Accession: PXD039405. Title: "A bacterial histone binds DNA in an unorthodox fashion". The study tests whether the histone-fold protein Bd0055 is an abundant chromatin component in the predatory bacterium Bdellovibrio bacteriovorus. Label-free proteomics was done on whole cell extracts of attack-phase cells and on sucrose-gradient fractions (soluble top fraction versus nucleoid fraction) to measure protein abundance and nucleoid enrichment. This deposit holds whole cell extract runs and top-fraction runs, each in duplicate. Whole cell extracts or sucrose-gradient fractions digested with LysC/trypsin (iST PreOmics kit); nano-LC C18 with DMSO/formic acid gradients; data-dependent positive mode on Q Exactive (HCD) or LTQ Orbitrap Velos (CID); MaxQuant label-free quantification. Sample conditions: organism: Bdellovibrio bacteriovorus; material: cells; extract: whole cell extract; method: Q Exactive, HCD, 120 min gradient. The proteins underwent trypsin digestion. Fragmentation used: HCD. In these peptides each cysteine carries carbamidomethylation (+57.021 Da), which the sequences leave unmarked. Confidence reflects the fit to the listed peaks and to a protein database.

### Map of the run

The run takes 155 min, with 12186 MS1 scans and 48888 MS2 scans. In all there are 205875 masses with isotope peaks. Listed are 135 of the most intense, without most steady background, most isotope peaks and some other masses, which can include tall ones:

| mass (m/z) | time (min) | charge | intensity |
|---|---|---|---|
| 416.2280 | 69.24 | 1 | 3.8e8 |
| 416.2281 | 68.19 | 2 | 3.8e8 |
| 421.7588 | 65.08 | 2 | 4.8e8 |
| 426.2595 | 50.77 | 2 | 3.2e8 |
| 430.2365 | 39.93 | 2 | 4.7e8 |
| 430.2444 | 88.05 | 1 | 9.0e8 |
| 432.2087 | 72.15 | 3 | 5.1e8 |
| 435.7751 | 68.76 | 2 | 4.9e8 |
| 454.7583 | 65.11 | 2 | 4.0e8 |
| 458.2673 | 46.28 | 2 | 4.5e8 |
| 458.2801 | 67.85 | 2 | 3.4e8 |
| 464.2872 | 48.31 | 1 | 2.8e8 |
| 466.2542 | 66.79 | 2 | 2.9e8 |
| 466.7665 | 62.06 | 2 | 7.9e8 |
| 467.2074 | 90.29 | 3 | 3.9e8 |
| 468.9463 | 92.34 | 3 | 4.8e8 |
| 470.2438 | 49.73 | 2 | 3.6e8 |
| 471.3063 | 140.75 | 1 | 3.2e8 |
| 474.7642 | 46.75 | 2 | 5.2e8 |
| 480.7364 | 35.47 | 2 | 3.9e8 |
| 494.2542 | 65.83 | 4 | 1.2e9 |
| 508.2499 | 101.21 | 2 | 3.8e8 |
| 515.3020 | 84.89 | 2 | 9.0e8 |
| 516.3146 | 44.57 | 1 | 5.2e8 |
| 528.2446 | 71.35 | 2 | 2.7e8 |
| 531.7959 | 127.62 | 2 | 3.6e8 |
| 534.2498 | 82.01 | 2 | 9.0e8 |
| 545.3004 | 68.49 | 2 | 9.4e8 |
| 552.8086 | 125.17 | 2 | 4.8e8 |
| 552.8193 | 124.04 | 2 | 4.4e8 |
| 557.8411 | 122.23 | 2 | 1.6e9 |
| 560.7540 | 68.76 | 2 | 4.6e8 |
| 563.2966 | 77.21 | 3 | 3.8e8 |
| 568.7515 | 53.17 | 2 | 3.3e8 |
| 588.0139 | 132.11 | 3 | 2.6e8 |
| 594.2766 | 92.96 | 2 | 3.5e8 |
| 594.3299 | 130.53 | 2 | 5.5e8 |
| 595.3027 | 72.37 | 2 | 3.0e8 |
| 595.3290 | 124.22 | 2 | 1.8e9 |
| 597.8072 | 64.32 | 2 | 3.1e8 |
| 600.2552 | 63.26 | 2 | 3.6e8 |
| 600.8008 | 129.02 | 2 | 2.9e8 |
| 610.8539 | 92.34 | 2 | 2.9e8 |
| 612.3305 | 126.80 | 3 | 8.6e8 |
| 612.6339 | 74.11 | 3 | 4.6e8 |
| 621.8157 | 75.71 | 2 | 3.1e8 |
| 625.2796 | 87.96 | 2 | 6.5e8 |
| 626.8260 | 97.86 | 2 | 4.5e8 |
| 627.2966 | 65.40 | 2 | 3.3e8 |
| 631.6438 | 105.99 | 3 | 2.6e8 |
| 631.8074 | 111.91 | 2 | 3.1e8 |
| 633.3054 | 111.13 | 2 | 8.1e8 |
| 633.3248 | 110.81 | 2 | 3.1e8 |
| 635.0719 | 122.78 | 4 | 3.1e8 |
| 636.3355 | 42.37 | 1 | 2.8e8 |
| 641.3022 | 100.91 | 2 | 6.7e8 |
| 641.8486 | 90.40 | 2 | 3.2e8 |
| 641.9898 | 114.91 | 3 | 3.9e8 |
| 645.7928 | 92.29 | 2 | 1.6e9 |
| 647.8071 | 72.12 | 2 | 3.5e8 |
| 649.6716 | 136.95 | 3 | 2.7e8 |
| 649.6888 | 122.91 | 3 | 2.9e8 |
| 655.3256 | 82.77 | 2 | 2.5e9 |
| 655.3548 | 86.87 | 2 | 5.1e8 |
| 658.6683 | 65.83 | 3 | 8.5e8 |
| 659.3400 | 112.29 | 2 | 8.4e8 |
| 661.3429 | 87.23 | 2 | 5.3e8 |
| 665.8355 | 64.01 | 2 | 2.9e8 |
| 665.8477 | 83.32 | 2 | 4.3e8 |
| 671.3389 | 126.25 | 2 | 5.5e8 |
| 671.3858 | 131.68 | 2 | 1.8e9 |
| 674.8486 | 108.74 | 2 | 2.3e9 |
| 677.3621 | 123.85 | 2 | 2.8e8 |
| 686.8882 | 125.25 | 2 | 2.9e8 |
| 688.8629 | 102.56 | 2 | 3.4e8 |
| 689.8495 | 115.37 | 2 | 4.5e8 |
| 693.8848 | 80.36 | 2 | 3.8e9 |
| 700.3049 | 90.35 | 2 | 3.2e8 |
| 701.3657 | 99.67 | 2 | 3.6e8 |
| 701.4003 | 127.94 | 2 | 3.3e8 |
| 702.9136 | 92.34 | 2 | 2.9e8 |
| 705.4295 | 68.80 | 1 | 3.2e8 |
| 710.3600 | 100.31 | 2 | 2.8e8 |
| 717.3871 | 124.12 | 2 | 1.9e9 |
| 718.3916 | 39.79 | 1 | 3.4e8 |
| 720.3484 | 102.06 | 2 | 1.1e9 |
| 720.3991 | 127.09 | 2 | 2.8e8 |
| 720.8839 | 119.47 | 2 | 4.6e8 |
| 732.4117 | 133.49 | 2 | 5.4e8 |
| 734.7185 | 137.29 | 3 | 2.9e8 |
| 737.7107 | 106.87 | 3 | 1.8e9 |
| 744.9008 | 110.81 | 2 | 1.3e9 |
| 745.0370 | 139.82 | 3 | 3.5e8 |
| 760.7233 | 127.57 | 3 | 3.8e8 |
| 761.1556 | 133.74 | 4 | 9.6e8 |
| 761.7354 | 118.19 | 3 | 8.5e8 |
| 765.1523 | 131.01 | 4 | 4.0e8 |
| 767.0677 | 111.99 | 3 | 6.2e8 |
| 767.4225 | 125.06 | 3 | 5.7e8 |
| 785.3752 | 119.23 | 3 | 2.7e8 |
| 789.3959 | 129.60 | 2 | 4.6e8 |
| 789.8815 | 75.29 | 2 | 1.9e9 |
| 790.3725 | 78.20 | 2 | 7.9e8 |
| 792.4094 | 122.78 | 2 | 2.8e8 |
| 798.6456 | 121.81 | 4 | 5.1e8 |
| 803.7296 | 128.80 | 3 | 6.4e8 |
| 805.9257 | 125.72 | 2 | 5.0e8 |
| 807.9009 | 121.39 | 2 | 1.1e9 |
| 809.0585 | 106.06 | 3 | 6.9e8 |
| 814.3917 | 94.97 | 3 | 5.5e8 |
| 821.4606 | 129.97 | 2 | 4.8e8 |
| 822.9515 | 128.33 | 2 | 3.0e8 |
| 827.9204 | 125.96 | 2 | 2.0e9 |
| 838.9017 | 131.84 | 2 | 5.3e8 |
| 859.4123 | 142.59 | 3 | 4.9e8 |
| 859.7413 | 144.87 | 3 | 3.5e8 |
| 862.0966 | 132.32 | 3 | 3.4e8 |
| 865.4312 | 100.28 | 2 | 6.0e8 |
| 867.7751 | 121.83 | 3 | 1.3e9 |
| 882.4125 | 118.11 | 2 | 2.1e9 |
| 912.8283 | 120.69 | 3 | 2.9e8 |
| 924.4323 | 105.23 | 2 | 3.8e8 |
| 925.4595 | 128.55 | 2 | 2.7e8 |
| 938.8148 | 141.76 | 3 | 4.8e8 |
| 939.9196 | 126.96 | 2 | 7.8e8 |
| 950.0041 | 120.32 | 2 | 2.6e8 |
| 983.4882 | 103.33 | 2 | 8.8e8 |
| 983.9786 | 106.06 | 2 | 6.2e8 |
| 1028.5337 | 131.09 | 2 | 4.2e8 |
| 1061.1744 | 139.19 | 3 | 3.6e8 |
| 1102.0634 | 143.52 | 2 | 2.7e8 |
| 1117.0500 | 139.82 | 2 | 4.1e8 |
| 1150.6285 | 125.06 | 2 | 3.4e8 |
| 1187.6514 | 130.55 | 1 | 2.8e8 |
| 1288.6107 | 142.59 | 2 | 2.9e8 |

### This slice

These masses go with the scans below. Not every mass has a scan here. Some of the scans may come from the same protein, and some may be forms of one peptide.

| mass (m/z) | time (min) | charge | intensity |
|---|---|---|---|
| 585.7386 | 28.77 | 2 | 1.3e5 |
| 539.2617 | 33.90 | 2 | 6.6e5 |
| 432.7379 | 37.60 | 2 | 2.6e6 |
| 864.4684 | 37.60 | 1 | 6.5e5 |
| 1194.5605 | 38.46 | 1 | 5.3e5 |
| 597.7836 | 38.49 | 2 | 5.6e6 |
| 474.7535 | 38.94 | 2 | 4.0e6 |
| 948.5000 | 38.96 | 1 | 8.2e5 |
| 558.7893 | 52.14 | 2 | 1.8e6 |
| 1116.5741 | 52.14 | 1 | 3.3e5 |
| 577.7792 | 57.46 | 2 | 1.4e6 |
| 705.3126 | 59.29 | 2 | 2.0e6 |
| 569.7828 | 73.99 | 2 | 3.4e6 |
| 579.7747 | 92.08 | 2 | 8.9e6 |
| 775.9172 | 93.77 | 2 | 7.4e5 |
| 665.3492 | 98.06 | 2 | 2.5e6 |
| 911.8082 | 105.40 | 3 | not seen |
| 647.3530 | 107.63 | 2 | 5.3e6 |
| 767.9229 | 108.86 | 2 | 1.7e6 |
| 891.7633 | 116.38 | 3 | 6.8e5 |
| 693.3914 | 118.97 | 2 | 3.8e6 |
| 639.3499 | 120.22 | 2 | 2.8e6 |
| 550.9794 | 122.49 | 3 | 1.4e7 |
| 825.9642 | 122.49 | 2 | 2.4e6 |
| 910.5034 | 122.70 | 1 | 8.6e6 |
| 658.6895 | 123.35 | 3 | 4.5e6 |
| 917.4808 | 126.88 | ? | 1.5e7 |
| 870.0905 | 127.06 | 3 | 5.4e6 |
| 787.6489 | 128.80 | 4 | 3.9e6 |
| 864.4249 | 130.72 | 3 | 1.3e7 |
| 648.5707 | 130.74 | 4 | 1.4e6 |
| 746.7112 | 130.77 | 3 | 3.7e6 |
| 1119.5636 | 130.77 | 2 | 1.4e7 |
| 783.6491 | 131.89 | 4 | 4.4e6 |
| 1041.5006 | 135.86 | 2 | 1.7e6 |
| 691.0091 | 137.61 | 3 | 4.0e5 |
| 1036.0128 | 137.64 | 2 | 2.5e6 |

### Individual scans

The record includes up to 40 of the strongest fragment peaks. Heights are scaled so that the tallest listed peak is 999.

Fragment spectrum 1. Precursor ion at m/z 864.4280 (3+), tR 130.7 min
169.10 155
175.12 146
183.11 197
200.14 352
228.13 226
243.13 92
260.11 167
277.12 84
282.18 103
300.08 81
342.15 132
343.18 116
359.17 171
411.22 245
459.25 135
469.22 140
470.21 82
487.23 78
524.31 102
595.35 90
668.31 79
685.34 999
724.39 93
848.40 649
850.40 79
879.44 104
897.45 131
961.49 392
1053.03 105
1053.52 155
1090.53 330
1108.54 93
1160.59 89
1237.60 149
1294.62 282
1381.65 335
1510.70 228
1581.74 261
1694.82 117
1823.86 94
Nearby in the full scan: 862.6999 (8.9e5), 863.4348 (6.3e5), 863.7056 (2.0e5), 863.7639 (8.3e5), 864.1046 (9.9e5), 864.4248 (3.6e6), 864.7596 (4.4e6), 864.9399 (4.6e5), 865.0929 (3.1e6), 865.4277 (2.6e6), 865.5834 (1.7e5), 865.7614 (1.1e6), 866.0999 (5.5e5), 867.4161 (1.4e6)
Candidate: QVMQPAIELAESGFEIYPEFHR, very high, 99%
Matched peaks: PA internal at 169.10, y1 at 175.12, a2 at 200.14, b2 at 228.13, IE internal at 243.13, MQ internal at 260.11, FE internal at 277.12, PAI internal at 282.18, b3-NH3 at 342.15, y5^2+ at 343.18, b3 at 359.17, PAIE internal at 411.22, y3 at 459.25, b4-H2O at 469.22, b4-NH3 at 470.21, b4 at 487.23, PAIEL internal at 524.31, PAIELA internal at 595.35, y5-NH3 at 668.31, y5 at 685.34, y6 at 848.40, b8-H2O at 879.44, b8 at 897.45, y7 at 961.49, y18^2+ at 1053.03, y18^2+ iso1 at 1053.52, y8 at 1090.53, y19-NH3^2+ at 1108.54, y9 at 1237.60, y10 at 1294.62, y11 at 1381.65, y12 at 1510.70, y13 at 1581.74, y14 at 1694.82, y15 at 1823.86

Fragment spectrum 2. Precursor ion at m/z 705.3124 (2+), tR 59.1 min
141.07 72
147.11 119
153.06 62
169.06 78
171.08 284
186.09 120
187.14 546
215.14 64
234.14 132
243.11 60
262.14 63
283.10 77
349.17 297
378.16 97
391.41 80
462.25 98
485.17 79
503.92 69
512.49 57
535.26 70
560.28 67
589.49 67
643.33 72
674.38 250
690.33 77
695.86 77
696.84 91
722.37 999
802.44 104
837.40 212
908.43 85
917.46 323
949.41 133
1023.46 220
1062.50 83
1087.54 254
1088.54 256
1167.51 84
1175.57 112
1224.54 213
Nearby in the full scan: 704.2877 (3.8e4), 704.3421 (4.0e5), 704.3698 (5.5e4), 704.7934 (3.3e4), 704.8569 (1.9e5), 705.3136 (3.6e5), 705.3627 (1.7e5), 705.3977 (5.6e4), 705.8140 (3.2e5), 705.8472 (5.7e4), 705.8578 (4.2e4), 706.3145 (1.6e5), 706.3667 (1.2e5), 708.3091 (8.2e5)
Candidate: ANGGSDADPYLSDK, very high, 99%
Matched peaks: y1 at 147.11, b2-NH3 at 169.06, b2 at 186.09, b3 at 243.11, y2 at 262.14, b4-NH3 at 283.10, y3 at 349.17, y4 at 462.25, b6-NH3 at 485.17, y6 at 722.37, y7 at 837.40, y8 at 908.43, y9 at 1023.46, y11 at 1167.51, y12 at 1224.54

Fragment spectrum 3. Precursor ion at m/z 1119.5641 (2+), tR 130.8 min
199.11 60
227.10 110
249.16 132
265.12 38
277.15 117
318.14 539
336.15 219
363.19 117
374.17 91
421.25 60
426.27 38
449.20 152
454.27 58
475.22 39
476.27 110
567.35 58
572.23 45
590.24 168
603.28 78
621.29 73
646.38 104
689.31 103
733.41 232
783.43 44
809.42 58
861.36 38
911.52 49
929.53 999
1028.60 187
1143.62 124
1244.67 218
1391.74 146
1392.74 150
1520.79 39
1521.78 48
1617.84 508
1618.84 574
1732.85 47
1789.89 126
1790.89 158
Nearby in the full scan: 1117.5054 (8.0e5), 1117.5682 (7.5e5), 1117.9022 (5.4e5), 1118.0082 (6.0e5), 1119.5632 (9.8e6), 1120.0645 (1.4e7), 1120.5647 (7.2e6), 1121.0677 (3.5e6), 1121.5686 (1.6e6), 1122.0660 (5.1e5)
Candidate: ATYLGDPEFTDVPVSGLLSEK, very high, 99%
Matched peaks: PE-CO internal at 199.11, PE internal at 227.10, YL-CO internal at 249.16, TY internal at 265.12, YL internal at 277.15, b3-H2O at 318.14, b3 at 336.15, y3 at 363.19, PEF internal at 374.17, PVSGL internal at 454.27, PEFT internal at 475.22, y4 at 476.27, PVSGLL internal at 567.35, PEFTD internal at 590.24, b6-H2O at 603.28, b6 at 621.29, y6 at 646.38, PEFTDV internal at 689.31, y7 at 733.41, y15^2+ at 809.42, y9-H2O at 911.52, y9 at 929.53, y10 at 1028.60, y11 at 1143.62, y12 at 1244.67, y13 at 1391.74, y13 iso1 at 1392.74, y14 at 1520.79, y15 at 1617.84, y15 iso1 at 1618.84, y16 at 1732.85, y17 at 1789.89, y17 iso1 at 1790.89

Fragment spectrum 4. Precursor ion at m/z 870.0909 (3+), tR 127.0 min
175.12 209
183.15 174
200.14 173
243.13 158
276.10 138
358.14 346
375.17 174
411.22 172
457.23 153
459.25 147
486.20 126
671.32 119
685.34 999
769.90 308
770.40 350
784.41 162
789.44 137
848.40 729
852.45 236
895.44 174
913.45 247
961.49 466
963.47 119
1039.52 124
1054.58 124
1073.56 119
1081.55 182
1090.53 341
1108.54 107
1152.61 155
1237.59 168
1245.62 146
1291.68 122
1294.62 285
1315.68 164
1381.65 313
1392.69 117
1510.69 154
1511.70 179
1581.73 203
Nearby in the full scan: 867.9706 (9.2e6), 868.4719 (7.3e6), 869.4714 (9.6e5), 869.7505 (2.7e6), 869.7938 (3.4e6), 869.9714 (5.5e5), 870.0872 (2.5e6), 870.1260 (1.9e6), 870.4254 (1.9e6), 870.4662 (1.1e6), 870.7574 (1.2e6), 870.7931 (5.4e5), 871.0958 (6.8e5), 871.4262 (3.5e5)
Candidate: QVM(+15.99)QPAIELAESGFEIYPEFHR at M+1, very high, 99%
Matched peaks: y1 at 175.12, a2 at 200.14, IE internal at 243.13, M(+15.99)Q internal at 276.10, b3-NH3 at 358.14, b3 at 375.17, PAIE internal at 411.22, y3 at 459.25, b4-NH3 at 486.20, b6 at 671.32, y5 at 685.34, b7 at 784.41, y6 at 848.40, b8-H2O at 895.44, b8 at 913.45, y7 at 961.49, y8 at 1090.53, y19-NH3^2+ at 1108.54, y9 at 1237.59, y10 at 1294.62, y11 at 1381.65, y12 at 1510.69, y12 iso1 at 1511.70, y13 at 1581.73

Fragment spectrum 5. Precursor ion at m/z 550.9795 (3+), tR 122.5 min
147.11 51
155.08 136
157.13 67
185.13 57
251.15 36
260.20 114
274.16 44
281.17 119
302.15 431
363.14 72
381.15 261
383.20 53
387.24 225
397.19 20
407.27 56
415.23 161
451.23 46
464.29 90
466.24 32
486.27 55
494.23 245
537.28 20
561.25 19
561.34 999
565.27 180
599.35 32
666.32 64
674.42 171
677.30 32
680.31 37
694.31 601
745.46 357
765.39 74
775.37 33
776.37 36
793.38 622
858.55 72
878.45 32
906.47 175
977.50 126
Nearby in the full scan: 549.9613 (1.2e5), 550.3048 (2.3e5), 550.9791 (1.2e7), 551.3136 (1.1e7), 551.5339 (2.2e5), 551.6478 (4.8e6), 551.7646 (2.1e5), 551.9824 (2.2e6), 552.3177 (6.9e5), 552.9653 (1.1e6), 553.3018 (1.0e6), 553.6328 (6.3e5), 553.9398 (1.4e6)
Candidate: NEHIAEVLALPGFIK, very high, 99%
Matched peaks: y1 at 147.11, PG internal at 155.08, IA-CO internal at 157.13, IA internal at 185.13, HI internal at 251.15, y2 at 260.20, y5^2+ at 281.17, PGF internal at 302.15, b3-H2O at 363.14, b3 at 381.15, b7^2+ at 397.19, y3 at 407.27, LPGF internal at 415.23, EHIA internal at 451.23, y4 at 464.29, a4 at 466.24, b4 at 494.23, a5 at 537.28, y5 at 561.34, b5 at 565.27, a6 at 666.32, y6 at 674.42, b6 at 694.31, y7 at 745.46, a7 at 765.39, b7-H2O at 775.37, b7 at 793.38, y8 at 858.55, b8 at 906.47, b9 at 977.50

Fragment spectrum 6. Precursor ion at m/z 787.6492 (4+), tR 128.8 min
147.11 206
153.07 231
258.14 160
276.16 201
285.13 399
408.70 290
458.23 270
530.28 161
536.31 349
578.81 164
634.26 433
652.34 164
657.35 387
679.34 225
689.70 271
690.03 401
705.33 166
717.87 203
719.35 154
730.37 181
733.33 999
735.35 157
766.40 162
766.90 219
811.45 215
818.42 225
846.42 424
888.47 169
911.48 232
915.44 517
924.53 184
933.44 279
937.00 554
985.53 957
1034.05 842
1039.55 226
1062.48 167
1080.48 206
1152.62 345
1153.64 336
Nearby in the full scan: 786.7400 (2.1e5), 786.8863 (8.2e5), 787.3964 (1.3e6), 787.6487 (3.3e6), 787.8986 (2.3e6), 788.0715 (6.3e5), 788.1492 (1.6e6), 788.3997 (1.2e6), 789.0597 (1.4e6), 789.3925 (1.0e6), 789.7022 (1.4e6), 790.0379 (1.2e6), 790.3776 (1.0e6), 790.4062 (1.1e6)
Candidate: FHGYEVISM(+15.99)PPPSSGGVHVIQFLDFLEK at M+1, very high, 99%
Matched peaks: y1 at 147.11, y2-H2O at 258.14, y2 at 276.16, b2 at 285.13, y4 at 536.31, b5 at 634.26, y18^3+ at 657.35, y19^3+ at 689.70, y19^3+ iso1 at 690.03, a6 at 705.33, b6 at 733.33, a7 at 818.42, b7 at 846.42, y16^2+ at 888.47, y7 at 911.48, b8-H2O at 915.44, b8 at 933.44, y17^2+ at 937.00, y18^2+ at 985.53, y19^2+ at 1034.05, y8 at 1039.55, b9-H2O at 1062.48, b9 at 1080.48, y9 at 1152.62

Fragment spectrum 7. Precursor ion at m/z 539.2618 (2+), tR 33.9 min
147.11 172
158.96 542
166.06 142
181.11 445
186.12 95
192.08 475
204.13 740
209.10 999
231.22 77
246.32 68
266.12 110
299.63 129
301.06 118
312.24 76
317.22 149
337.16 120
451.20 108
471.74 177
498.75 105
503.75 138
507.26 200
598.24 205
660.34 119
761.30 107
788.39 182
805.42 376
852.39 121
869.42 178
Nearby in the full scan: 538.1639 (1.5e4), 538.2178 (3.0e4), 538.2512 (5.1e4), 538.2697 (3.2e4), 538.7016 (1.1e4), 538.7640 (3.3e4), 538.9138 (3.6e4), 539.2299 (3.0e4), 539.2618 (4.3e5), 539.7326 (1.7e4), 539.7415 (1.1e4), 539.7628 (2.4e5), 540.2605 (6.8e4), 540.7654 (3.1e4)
Candidate: AHQNM(+15.99)YIGK, very high, 99%
Matched peaks: y1 at 147.11, a2 at 181.11, y2-H2O at 186.12, y2 at 204.13, b2 at 209.10, HQ internal at 266.12, b5^2+ at 299.63, y3 at 317.22, b3 at 337.16, b4 at 451.20, y8-CH4SO^2+ at 471.74, y8^2+ at 503.75, precursor-CH4SO^2+ at 507.26, b5 at 598.24, b6 at 761.30, y7-CH4SO at 805.42, y7-NH3 at 852.39, y7 at 869.42

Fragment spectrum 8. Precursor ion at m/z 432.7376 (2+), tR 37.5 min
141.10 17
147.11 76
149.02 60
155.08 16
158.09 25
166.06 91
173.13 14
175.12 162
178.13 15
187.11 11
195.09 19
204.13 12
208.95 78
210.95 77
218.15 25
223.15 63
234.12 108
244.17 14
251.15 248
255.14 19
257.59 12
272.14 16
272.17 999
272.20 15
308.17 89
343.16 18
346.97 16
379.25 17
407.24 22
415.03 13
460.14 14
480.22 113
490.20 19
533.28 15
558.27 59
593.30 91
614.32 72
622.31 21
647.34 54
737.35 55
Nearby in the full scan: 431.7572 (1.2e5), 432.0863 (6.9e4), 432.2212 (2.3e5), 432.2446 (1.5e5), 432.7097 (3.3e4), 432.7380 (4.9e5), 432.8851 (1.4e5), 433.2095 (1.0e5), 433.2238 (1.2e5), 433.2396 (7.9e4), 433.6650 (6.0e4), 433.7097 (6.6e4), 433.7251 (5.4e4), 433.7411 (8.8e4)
Candidate: LHGVADPR, very high, 99%
Matched peaks: y1-NH3 at 158.09, y1 at 175.12, HG internal at 195.09, a2 at 223.15, b2 at 251.15, y2-NH3 at 255.14, y2 at 272.17, b3 at 308.17, GVAD internal at 343.16, a4 at 379.25, b4 at 407.24, b6 at 593.30, y6 at 614.32

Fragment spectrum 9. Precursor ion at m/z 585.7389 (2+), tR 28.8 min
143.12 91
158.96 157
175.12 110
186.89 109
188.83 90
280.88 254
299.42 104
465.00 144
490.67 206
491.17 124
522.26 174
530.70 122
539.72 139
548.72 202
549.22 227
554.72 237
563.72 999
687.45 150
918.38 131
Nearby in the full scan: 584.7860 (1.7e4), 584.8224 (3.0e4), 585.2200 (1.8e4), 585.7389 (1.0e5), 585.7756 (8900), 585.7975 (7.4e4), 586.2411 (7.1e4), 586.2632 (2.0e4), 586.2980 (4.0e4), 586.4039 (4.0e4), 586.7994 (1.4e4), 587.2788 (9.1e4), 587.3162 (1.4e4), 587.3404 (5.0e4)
Candidate: no reliable match

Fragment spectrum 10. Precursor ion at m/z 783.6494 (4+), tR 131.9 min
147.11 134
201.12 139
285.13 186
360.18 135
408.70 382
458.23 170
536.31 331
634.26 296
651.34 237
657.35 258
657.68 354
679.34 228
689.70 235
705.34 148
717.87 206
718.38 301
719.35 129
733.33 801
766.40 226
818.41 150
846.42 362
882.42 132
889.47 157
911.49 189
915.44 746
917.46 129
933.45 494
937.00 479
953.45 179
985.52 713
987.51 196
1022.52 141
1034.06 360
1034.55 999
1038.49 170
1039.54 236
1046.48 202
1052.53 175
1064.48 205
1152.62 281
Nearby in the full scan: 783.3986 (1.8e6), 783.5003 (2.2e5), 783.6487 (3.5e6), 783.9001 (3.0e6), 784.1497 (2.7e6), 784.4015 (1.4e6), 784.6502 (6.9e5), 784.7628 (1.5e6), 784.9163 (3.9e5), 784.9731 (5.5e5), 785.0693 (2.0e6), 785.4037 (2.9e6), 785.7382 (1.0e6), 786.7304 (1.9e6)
Candidate: FHGYEVISMPPPSSGGVHVIQFLDFLEK at M+1, very high, 99%
Matched peaks: y1 at 147.11, IS internal at 201.12, b2 at 285.13, y4 at 536.31, b5 at 634.26, y5 at 651.34, y18^3+ at 657.35, y18^3+ iso1 at 657.68, y19^3+ at 689.70, a6 at 705.34, b6 at 733.33, a7 at 818.41, b7 at 846.42, y7 at 911.49, b8-H2O at 915.44, b8 at 933.45, y17^2+ at 937.00, y18^2+ at 985.52, y8-NH3 at 1022.52, y19^2+ at 1034.06, y19^2+ iso1 at 1034.55, y8 at 1039.54, b9-H2O at 1046.48, y9 at 1152.62

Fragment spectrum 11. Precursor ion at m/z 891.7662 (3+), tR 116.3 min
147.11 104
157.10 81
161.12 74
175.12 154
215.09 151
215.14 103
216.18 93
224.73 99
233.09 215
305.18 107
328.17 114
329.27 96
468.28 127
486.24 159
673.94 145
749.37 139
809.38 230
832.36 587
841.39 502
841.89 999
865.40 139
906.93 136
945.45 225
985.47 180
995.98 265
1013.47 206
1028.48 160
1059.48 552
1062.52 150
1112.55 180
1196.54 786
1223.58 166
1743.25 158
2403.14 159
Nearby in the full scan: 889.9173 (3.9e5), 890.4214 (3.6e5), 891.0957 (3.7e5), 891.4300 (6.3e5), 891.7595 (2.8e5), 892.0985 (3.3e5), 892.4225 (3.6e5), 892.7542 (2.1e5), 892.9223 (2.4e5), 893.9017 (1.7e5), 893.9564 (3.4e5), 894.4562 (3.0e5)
Candidate: no confident match

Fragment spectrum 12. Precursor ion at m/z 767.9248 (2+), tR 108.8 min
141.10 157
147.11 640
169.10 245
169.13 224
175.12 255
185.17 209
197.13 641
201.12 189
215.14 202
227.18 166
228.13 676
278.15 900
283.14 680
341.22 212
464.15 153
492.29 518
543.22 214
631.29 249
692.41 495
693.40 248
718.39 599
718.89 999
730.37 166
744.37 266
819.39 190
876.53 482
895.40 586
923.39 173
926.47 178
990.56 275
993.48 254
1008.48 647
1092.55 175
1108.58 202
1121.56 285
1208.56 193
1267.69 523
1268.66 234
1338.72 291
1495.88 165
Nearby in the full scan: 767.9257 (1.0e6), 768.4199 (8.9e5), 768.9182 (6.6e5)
Candidate: VPANYNAITVTIMK, high, 90%
Matched peaks: PA-CO internal at 141.10, y1 at 147.11, PA internal at 169.10, a2 at 169.13, b2 at 197.13, TV internal at 201.12, IT internal at 215.14, y2 at 278.15, PAN internal at 283.14, y4 at 492.29, PANYNA internal at 631.29, y6 at 692.41, y13^2+ at 718.39, y13^2+ iso1 at 718.89, b7 at 730.37, y8 at 876.53, b9-H2O at 926.47, y9 at 990.56, y11 at 1267.69, y12 at 1338.72

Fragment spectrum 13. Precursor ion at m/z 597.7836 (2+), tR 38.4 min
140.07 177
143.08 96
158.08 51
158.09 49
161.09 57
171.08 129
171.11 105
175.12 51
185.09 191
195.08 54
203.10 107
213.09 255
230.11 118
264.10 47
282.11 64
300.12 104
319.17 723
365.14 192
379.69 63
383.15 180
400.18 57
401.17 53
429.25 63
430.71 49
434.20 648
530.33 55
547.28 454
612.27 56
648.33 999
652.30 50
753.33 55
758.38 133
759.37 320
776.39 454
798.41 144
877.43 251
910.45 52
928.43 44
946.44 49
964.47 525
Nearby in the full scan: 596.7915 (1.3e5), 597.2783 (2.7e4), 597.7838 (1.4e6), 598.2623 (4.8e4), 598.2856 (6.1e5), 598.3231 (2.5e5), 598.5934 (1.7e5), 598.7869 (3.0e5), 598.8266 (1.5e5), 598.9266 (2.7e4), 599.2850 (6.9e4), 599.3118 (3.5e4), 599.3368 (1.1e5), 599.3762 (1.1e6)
Candidate: ETSTQTIDSGR, very high, 99%
Matched peaks: y1-NH3 at 158.09, y1 at 175.12, a2 at 203.10, b2-H2O at 213.09, TQ internal at 230.11, b3-H2O at 300.12, y3 at 319.17, y7-H2O^2+ at 379.69, b4-H2O at 401.17, y4 at 434.20, y5 at 547.28, y6 at 648.33, y7-H2O at 758.38, y7-NH3 at 759.37, y7 at 776.39, y8 at 877.43, y9 at 964.47

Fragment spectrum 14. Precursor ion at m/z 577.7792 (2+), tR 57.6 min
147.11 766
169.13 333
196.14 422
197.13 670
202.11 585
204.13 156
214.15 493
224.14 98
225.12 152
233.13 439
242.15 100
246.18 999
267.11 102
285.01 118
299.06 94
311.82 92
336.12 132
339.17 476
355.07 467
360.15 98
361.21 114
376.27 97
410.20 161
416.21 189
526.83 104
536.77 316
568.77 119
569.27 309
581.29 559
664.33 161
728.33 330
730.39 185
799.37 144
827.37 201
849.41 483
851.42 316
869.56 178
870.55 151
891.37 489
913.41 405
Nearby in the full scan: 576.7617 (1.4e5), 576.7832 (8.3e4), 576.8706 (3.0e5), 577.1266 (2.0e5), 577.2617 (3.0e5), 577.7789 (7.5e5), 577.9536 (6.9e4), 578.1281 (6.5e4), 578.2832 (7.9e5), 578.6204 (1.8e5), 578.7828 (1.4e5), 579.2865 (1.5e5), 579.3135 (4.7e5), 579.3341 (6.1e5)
Candidate: QLNAM(+15.99)GYDVK, very high, 99%
Matched peaks: y1 at 147.11, a2 at 214.15, b2-H2O at 224.14, b2-NH3 at 225.12, b2 at 242.15, y2 at 246.18, GYD internal at 336.12, b3-NH3 at 339.17, y3 at 361.21, b4-NH3 at 410.20, precursor-H2O^2+ at 568.77, precursor-NH3^2+ at 569.27, y5 at 581.29, y6-CH4SO at 664.33, y6 at 728.33, y7 at 799.37, y8-CH4SO at 849.41, b8-H2O at 891.37, y8 at 913.41

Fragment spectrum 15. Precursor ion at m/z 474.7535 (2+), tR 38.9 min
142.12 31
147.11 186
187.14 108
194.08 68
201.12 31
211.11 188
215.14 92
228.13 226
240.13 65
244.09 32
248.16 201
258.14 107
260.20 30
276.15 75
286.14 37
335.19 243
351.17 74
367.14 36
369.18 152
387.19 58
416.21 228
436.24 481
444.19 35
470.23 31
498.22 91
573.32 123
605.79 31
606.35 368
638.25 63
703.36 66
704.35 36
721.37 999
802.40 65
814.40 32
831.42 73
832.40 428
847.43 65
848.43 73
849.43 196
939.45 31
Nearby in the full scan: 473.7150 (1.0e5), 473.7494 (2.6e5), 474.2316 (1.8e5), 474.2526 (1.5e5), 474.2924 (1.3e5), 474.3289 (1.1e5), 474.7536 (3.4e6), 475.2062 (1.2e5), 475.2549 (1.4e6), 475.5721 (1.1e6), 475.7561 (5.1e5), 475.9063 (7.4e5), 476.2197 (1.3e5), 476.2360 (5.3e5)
Candidate: VQDGITSTK, very high, 99%
Matched peaks: y1 at 147.11, IT-CO internal at 187.14, b2-NH3 at 211.11, IT internal at 215.14, b2 at 228.13, QD internal at 244.09, y2 at 248.16, DGI internal at 286.14, y3 at 335.19, DGIT internal at 387.19, y8-H2O^2+ at 416.21, y4 at 436.24, y6 at 606.35, y7-H2O at 703.36, y7 at 721.37, b8 at 802.40, y8-H2O at 831.42, y8-NH3 at 832.40, y8 at 849.43

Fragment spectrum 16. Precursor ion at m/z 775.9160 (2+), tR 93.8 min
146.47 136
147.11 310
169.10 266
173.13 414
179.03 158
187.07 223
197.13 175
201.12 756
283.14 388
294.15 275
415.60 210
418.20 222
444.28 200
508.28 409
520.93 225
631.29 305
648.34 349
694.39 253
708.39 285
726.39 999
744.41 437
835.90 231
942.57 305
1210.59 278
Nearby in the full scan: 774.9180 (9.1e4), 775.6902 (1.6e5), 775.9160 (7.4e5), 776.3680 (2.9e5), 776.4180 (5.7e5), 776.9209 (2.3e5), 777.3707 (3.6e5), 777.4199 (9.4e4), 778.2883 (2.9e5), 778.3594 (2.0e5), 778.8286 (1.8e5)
Compared with scan 12, this peptide measures about 15.98 Da heavier. Shared peaks include scan 12's b2 and y1. Shifted by that mass, divided by the ion's charge: scan 12's y4 to 508.28, y6 to 708.39, y13^2+ to 726.39.
Candidate: VPANYNAITVTIM(+15.99)K, high, 90%
Matched peaks: y1 at 147.11, b2 at 197.13, PAN internal at 283.14, y2 at 294.15, y4-CH4SO at 444.28, y4 at 508.28, PANYNA internal at 631.29, y13-CH4SO^2+ at 694.39, y6 at 708.39, y13^2+ at 726.39

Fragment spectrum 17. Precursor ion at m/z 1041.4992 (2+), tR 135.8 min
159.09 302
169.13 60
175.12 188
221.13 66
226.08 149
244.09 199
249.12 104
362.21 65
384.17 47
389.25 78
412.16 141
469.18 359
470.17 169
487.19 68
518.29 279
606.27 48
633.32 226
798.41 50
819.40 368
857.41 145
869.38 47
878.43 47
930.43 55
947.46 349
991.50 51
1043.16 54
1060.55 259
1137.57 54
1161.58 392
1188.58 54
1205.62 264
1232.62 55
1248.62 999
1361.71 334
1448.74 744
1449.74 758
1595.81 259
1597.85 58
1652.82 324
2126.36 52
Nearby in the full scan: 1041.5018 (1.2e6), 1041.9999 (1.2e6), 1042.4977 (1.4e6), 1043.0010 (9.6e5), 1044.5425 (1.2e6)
Candidate: ENWGFSLSTLQWDETLR, very high, 99%
Matched peaks: imm W at 159.09, y1 at 175.12, b2-H2O at 226.08, b2 at 244.09, y3 at 389.25, b3-H2O at 412.16, b4-H2O at 469.18, b4 at 487.19, y4 at 518.29, y5 at 633.32, y13^2+ at 798.41, y6 at 819.40, y7-NH3 at 930.43, y7 at 947.46, y8 at 1060.55, y9 at 1161.58, y10 at 1248.62, y11 at 1361.71, y12 at 1448.74, y12 iso1 at 1449.74, y13 at 1595.81, y14 at 1652.82

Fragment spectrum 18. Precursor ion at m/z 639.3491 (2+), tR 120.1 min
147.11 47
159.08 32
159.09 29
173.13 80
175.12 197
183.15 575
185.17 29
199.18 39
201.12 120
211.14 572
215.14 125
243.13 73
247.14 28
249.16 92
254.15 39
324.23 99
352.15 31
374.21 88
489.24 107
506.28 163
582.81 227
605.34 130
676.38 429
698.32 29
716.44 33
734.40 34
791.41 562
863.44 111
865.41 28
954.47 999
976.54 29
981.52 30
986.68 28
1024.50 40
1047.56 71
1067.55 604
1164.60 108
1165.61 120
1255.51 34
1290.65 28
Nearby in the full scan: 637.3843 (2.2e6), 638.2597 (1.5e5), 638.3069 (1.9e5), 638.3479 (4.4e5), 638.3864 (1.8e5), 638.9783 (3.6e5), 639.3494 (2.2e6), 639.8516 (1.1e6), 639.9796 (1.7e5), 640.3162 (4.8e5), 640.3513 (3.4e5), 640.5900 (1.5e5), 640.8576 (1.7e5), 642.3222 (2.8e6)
Candidate: LPLYDAVTMVR, very high, 99%
Matched peaks: VT-CO internal at 173.13, y1 at 175.12, a2 at 183.15, VT internal at 201.12, b2 at 211.14, b3 at 324.23, PLY internal at 374.21, y4 at 506.28, y10^2+ at 582.81, y5 at 605.34, y6 at 676.38, y7 at 791.41, y8 at 954.47, y9 at 1067.55, y10 at 1164.60, y10 iso1 at 1165.61

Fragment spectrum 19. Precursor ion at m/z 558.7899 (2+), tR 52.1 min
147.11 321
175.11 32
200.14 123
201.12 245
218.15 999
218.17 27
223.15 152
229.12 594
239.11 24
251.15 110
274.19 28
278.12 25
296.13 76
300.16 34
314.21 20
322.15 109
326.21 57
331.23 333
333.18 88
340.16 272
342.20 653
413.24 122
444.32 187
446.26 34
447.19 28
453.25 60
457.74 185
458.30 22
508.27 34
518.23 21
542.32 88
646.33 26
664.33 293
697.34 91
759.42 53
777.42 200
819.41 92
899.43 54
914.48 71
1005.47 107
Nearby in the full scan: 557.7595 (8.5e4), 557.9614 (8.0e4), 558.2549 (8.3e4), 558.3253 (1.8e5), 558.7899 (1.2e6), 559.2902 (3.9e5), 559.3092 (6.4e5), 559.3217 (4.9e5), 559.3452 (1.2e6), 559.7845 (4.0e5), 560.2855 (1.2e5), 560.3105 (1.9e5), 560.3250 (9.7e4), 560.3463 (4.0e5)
Candidate: TTHISMIDAK, very high, 99%
Matched peaks: y1 at 147.11, a2 at 175.11, y2-H2O at 200.14, y2-NH3 at 201.12, y2 at 218.15, HI-CO internal at 223.15, ID internal at 229.12, TH internal at 239.11, HI internal at 251.15, IDA internal at 300.16, b3-H2O at 322.15, y3 at 333.18, b3 at 340.16, y4 at 446.26, SMID internal at 447.19, b4 at 453.25, y8^2+ at 457.74, y9^2+ at 508.27, y6-H2O at 646.33, y6 at 664.33, y7 at 777.42, b8 at 899.43, y8 at 914.48

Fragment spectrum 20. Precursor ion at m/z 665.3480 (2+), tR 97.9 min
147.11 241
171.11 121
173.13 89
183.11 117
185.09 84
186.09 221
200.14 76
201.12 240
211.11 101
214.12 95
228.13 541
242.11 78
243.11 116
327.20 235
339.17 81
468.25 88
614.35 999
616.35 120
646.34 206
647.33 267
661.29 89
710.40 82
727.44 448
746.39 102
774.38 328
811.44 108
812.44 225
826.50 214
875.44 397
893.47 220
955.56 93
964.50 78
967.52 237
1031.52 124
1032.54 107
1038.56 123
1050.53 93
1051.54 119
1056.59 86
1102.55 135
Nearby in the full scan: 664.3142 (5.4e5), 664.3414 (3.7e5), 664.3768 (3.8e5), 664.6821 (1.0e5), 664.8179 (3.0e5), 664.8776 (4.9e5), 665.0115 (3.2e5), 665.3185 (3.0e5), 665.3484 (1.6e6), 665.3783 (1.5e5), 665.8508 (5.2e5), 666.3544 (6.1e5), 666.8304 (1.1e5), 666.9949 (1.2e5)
Candidate: INAGVTGM(+15.99)LFYK, high, 90%
Matched peaks: y1 at 147.11, a2 at 200.14, b2-NH3 at 211.11, b2 at 228.13, NAG internal at 243.11, b4-NH3 at 339.17, y6 at 774.38, y7-CH4SO at 811.44, y7 at 875.44, y9-CH4SO at 967.52, y9 at 1031.52, y10-CH4SO at 1038.56, y10 at 1102.55

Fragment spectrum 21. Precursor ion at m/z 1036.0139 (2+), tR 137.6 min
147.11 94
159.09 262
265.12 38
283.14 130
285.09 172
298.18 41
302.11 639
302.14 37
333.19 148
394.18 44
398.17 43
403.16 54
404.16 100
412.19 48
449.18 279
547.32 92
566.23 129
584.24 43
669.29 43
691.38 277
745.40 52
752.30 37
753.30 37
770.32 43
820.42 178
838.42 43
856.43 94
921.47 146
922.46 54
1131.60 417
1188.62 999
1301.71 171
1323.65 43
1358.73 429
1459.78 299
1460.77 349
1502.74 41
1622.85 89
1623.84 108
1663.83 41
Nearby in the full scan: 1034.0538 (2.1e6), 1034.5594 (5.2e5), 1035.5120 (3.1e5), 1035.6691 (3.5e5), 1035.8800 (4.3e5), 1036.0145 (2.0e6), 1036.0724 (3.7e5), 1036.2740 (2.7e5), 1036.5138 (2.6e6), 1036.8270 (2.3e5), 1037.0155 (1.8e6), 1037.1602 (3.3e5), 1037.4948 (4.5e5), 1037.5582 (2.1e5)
Candidate: WDFYTGIGPLTEGSTLWK, very high, 99%
Matched peaks: y1 at 147.11, imm W at 159.09, YT internal at 265.12, b2 at 302.11, y2 at 333.19, FYT-H2O internal at 394.18, FYT internal at 412.19, b3 at 449.18, y4 at 547.32, y6 at 691.38, b6-H2O at 752.30, b6 at 770.32, y7 at 820.42, y8 at 921.47, y10 at 1131.60, y11 at 1188.62, y12 at 1301.71, y13 at 1358.73, y14 at 1459.78, y14 iso1 at 1460.77, y15 at 1622.85, y15 iso1 at 1623.84

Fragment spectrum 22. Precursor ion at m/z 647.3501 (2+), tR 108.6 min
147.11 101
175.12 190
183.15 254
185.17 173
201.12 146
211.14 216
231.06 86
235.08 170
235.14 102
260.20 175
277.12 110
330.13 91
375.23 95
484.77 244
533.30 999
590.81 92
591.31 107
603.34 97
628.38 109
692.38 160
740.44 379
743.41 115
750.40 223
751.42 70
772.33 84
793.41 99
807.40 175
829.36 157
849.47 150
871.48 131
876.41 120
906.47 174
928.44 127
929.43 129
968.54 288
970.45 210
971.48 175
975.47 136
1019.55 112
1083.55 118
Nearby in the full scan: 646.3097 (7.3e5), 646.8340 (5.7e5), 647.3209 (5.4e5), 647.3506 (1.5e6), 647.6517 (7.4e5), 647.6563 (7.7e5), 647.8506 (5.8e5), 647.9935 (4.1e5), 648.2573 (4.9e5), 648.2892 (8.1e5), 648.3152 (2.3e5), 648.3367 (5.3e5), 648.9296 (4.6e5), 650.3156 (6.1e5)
Compared with scan 18, this peptide measures about 16.00 Da heavier. Recurring here: scan 18's b2 and y1. Moved by the same mass, divided by the ion's charge: that scan's y6 to 692.38, y7 to 807.40, y9 to 1083.55, y10^2+ to 590.81.
Candidate: LPLYDAVTM(+15.99)VR, high, 90% or DIPPMGGAAPLVR, very low, 5%
The evidence is split between these peptides.
Matched peaks for the leading candidate: y1 at 175.12, a2 at 183.15, b2 at 211.14, y10^2+ at 590.81, y10^2+ iso1 at 591.31, y5-H2O at 603.34, y6-CH4SO at 628.38, y6 at 692.38, y7-CH4SO at 743.41, y7 at 807.40, y8-CH4SO at 906.47, y8 at 970.45, y9-CH4SO at 1019.55, y9 at 1083.55

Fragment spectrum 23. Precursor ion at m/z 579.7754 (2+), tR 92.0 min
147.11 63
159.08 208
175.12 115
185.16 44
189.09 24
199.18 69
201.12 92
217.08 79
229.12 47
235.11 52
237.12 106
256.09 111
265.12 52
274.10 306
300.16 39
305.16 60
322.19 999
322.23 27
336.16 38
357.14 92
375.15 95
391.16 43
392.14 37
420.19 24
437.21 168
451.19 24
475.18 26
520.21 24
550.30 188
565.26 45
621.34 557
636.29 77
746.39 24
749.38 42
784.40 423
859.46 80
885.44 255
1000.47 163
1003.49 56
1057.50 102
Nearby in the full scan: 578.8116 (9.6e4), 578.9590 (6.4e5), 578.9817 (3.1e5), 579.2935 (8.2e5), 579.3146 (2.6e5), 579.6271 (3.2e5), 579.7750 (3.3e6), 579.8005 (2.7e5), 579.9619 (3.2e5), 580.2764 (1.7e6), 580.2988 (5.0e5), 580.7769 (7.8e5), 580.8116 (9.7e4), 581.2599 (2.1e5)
Candidate: TGDTYAIDFR, very high, 99%
Matched peaks: b2 at 159.08, y1 at 175.12, DT-CO internal at 189.09, ID-CO internal at 201.12, DT internal at 217.08, ID internal at 229.12, YA internal at 235.11, TY-CO internal at 237.12, b3-H2O at 256.09, TY internal at 265.12, b3 at 274.10, AID internal at 300.16, y2-NH3 at 305.16, y2 at 322.19, TYA internal at 336.16, b4-H2O at 357.14, b4 at 375.15, y3-NH3 at 420.19, y3 at 437.21, b5-H2O at 520.21, y4 at 550.30, y5 at 621.34, y6 at 784.40, y7 at 885.44, y8 at 1000.47, y9 at 1057.50

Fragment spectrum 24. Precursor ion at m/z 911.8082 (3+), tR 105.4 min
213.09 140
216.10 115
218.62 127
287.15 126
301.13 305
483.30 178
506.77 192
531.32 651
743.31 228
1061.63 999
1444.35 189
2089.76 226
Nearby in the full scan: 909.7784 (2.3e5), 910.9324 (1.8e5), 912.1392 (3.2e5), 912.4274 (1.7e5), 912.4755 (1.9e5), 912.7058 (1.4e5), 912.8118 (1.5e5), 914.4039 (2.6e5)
Candidate: YHQQ(+0.98)WQPDVLFIDPPGPKPEVLK at M+1, very low, 20% or YHQ(+0.98)QWQPDVLFIDPPGPKPEVLK at M+1, very low, 20% or YHQQWQ(+0.98)PDVLFIDPPGPKPEVLK at M+1, very low, 15% or something unlisted, low, 45%
Matched peaks for the leading candidate: PD internal at 213.09, b2 at 301.13, y10^2+ at 531.32, y10 at 1061.63

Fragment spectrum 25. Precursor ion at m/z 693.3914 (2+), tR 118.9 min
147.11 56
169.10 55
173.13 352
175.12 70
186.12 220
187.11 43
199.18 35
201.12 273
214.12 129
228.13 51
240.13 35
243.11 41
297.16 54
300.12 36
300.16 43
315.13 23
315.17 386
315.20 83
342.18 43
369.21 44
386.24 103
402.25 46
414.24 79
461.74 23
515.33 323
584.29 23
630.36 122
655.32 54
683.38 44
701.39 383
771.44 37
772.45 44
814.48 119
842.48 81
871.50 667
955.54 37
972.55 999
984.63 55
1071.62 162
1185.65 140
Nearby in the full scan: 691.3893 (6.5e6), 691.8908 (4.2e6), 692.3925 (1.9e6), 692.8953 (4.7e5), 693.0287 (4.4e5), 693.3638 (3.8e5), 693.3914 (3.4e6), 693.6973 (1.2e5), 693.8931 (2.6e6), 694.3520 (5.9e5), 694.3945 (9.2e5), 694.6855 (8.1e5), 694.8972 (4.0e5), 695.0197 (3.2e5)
Candidate: SLNVTGIADLNIR, very high, 99%
Matched peaks: a2 at 173.13, y1 at 175.12, NV-CO internal at 186.12, b2 at 201.12, NV internal at 214.12, LN internal at 228.13, b3-H2O at 297.16, IAD internal at 300.16, b3 at 315.17, a4 at 386.24, y3 at 402.25, b4 at 414.24, y4 at 515.33, y5 at 630.36, y6-H2O at 683.38, y6 at 701.39, y7 at 814.48, y8 at 871.50, y9 at 972.55, y10 at 1071.62, y11 at 1185.65

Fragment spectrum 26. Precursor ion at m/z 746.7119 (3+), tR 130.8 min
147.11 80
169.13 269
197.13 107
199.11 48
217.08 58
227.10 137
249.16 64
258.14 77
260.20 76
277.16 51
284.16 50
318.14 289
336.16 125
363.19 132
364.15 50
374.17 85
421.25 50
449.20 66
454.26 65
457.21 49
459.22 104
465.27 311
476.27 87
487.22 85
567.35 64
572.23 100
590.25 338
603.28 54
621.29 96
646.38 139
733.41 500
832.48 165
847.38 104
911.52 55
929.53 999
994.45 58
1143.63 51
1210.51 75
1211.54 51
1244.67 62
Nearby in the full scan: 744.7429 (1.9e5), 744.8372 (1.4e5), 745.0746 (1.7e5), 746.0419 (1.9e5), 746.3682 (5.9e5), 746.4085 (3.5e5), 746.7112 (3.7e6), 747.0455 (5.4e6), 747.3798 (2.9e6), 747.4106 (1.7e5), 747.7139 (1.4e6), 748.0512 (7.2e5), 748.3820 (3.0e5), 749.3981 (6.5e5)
The same neutral mass as scan 3, at another charge and at about the same time. Recurring here: scan 3's b6, y3, y4, y6, y7, y9, y11 and y12.
Candidate: ATYLGDPEFTDVPVSGLLSEK, very high, 99%
Matched peaks: y1 at 147.11, VP-CO internal at 169.13, VP internal at 197.13, PE-CO internal at 199.11, TD internal at 217.08, PE internal at 227.10, YL-CO internal at 249.16, y2-H2O at 258.14, YL internal at 277.16, PVS internal at 284.16, b3-H2O at 318.14, b3 at 336.16, y3 at 363.19, FTD internal at 364.15, PEF internal at 374.17, YLGD internal at 449.20, PVSGL internal at 454.26, y9^2+ at 465.27, y4 at 476.27, PVSGLL internal at 567.35, PEFTD internal at 590.25, b6-H2O at 603.28, b6 at 621.29, y6 at 646.38, y7 at 733.41, y8 at 832.48, b8 at 847.38, y9-H2O at 911.52, y9 at 929.53, b9 at 994.45, y11 at 1143.63, y12 at 1244.67

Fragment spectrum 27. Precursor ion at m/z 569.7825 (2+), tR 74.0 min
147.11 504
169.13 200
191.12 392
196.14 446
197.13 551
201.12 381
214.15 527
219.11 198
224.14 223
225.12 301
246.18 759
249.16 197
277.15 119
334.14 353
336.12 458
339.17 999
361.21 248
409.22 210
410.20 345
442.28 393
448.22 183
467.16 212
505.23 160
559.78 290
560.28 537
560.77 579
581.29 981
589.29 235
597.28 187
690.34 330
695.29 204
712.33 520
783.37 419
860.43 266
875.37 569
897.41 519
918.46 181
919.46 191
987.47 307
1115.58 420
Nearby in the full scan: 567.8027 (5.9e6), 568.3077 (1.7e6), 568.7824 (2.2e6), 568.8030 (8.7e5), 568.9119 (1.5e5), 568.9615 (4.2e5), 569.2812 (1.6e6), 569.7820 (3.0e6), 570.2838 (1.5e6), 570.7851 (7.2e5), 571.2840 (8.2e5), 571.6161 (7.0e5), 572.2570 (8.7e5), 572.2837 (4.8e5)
Against scan 14, the neutral mass is about 15.99 Da lighter. Recurring here: scan 14's y1, y2, y3 and y5. Shifted by that mass: that scan's y6 to 712.33, y7 to 783.37, y8 to 897.41.
Candidate: QLNAMGYDVK, very high, 99%
Matched peaks: y1 at 147.11, a2 at 214.15, b2-H2O at 224.14, b2-NH3 at 225.12, y2 at 246.18, GYD internal at 336.12, b3-NH3 at 339.17, y3 at 361.21, b4-H2O at 409.22, b4-NH3 at 410.20, MGYD internal at 467.16, precursor-H2O^2+ at 560.77, y5 at 581.29, b6-H2O at 597.28, y6 at 712.33, y7 at 783.37, b8-H2O at 875.37, y8 at 897.41

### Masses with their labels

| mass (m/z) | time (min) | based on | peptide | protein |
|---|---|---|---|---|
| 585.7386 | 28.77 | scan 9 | unknown | - |
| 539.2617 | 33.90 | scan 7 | AHQNM(+15.99)YIGK | ggt |
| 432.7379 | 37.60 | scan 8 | LHGVADPR | ggt |
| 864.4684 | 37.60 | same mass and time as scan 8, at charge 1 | LHGVADPR | ggt |
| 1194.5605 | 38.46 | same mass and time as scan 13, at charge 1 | ETSTQTIDSGR | Outer membrane protein beta-barrel domain-containing protein (Q6MK84) |
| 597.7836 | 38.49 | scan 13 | ETSTQTIDSGR | Outer membrane protein beta-barrel domain-containing protein (Q6MK84) |
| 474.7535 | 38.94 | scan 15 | VQDGITSTK | Outer membrane protein beta-barrel domain-containing protein (Q6MK84) |
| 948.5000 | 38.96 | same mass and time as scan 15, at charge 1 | VQDGITSTK | Outer membrane protein beta-barrel domain-containing protein (Q6MK84) |
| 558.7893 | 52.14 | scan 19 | TTHISMIDAK | ggt |
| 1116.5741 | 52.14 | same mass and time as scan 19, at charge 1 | TTHISMIDAK | ggt |
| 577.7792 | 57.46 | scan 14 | QLNAM(+15.99)GYDVK | ggt |
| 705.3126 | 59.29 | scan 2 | ANGGSDADPYLSDK | Outer membrane protein beta-barrel domain-containing protein (Q6MK84) |
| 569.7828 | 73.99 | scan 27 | QLNAMGYDVK | ggt |
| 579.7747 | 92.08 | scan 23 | TGDTYAIDFR | ggt |
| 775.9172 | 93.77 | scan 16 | VPANYNAITVTIM(+15.99)K | Outer membrane protein beta-barrel domain-containing protein (Q6MK84) |
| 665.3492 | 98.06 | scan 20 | INAGVTGM(+15.99)LFYK | Outer membrane protein beta-barrel domain-containing protein (Q6MK84) |
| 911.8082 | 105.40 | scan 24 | YHQQ(+0.98)WQPDVLFIDPPGPKPEVLK at M+1 (only a guess) | a variant or close relative of ggt, if the peptide is right |
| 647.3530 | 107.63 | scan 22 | LPLYDAVTM(+15.99)VR | ggt |
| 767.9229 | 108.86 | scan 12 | VPANYNAITVTIMK | Outer membrane protein beta-barrel domain-containing protein (Q6MK84) |
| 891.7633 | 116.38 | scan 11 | unknown | - |
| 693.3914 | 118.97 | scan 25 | SLNVTGIADLNIR | Outer membrane protein beta-barrel domain-containing protein (Q6MK84) |
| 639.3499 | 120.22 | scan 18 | LPLYDAVTMVR | ggt |
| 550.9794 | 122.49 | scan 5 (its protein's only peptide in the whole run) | NEHIAEVLALPGFIK | DUF4286 domain-containing protein (Q6MPZ0) (rests on one peptide) |
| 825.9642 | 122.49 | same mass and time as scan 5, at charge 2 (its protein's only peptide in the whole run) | NEHIAEVLALPGFIK | DUF4286 domain-containing protein (Q6MPZ0) (rests on one peptide) |
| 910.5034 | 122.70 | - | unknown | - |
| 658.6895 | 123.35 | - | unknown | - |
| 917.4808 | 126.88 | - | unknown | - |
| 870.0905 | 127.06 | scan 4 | QVM(+15.99)QPAIELAESGFEIYPEFHR at M+1 | ggt |
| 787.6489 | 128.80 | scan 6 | FHGYEVISM(+15.99)PPPSSGGVHVIQFLDFLEK at M+1 | ggt |
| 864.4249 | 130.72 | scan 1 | QVMQPAIELAESGFEIYPEFHR | ggt |
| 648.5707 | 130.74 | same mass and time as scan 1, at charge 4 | QVMQPAIELAESGFEIYPEFHR | ggt |
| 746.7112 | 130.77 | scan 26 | ATYLGDPEFTDVPVSGLLSEK | ggt |
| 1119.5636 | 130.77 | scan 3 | ATYLGDPEFTDVPVSGLLSEK | ggt |
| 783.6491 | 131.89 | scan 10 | FHGYEVISMPPPSSGGVHVIQFLDFLEK at M+1 | ggt |
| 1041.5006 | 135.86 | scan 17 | ENWGFSLSTLQWDETLR | Outer membrane protein beta-barrel domain-containing protein (Q6MK84) |
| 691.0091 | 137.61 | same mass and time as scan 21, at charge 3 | WDFYTGIGPLTEGSTLWK | Outer membrane protein beta-barrel domain-containing protein (Q6MK84) |
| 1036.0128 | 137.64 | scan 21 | WDFYTGIGPLTEGSTLWK | Outer membrane protein beta-barrel domain-containing protein (Q6MK84) |

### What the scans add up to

- Scans 1, 3, 4, 6, 7, 8, 10, 14, 18, 19, 22, 23, 26 and 27: 9 peptides of Glutathione hydrolase proenzyme (ggt, Q6MHR2). These scans cover residues 103-112, 119-127, 166-187, 280-307, 336-356, 389-398, 501-511, 535-544 and 562-569 of its 577 residues. Scan 24 may belong here too.
- Scans 2, 12, 13, 15, 16, 17, 20, 21 and 25: 8 peptides of Outer membrane protein beta-barrel domain-containing protein (Bd2526, Q6MK84). These scans cover residues 48-87, 107-120, 140-151, 158-181 and 186-203 of its 210 residues.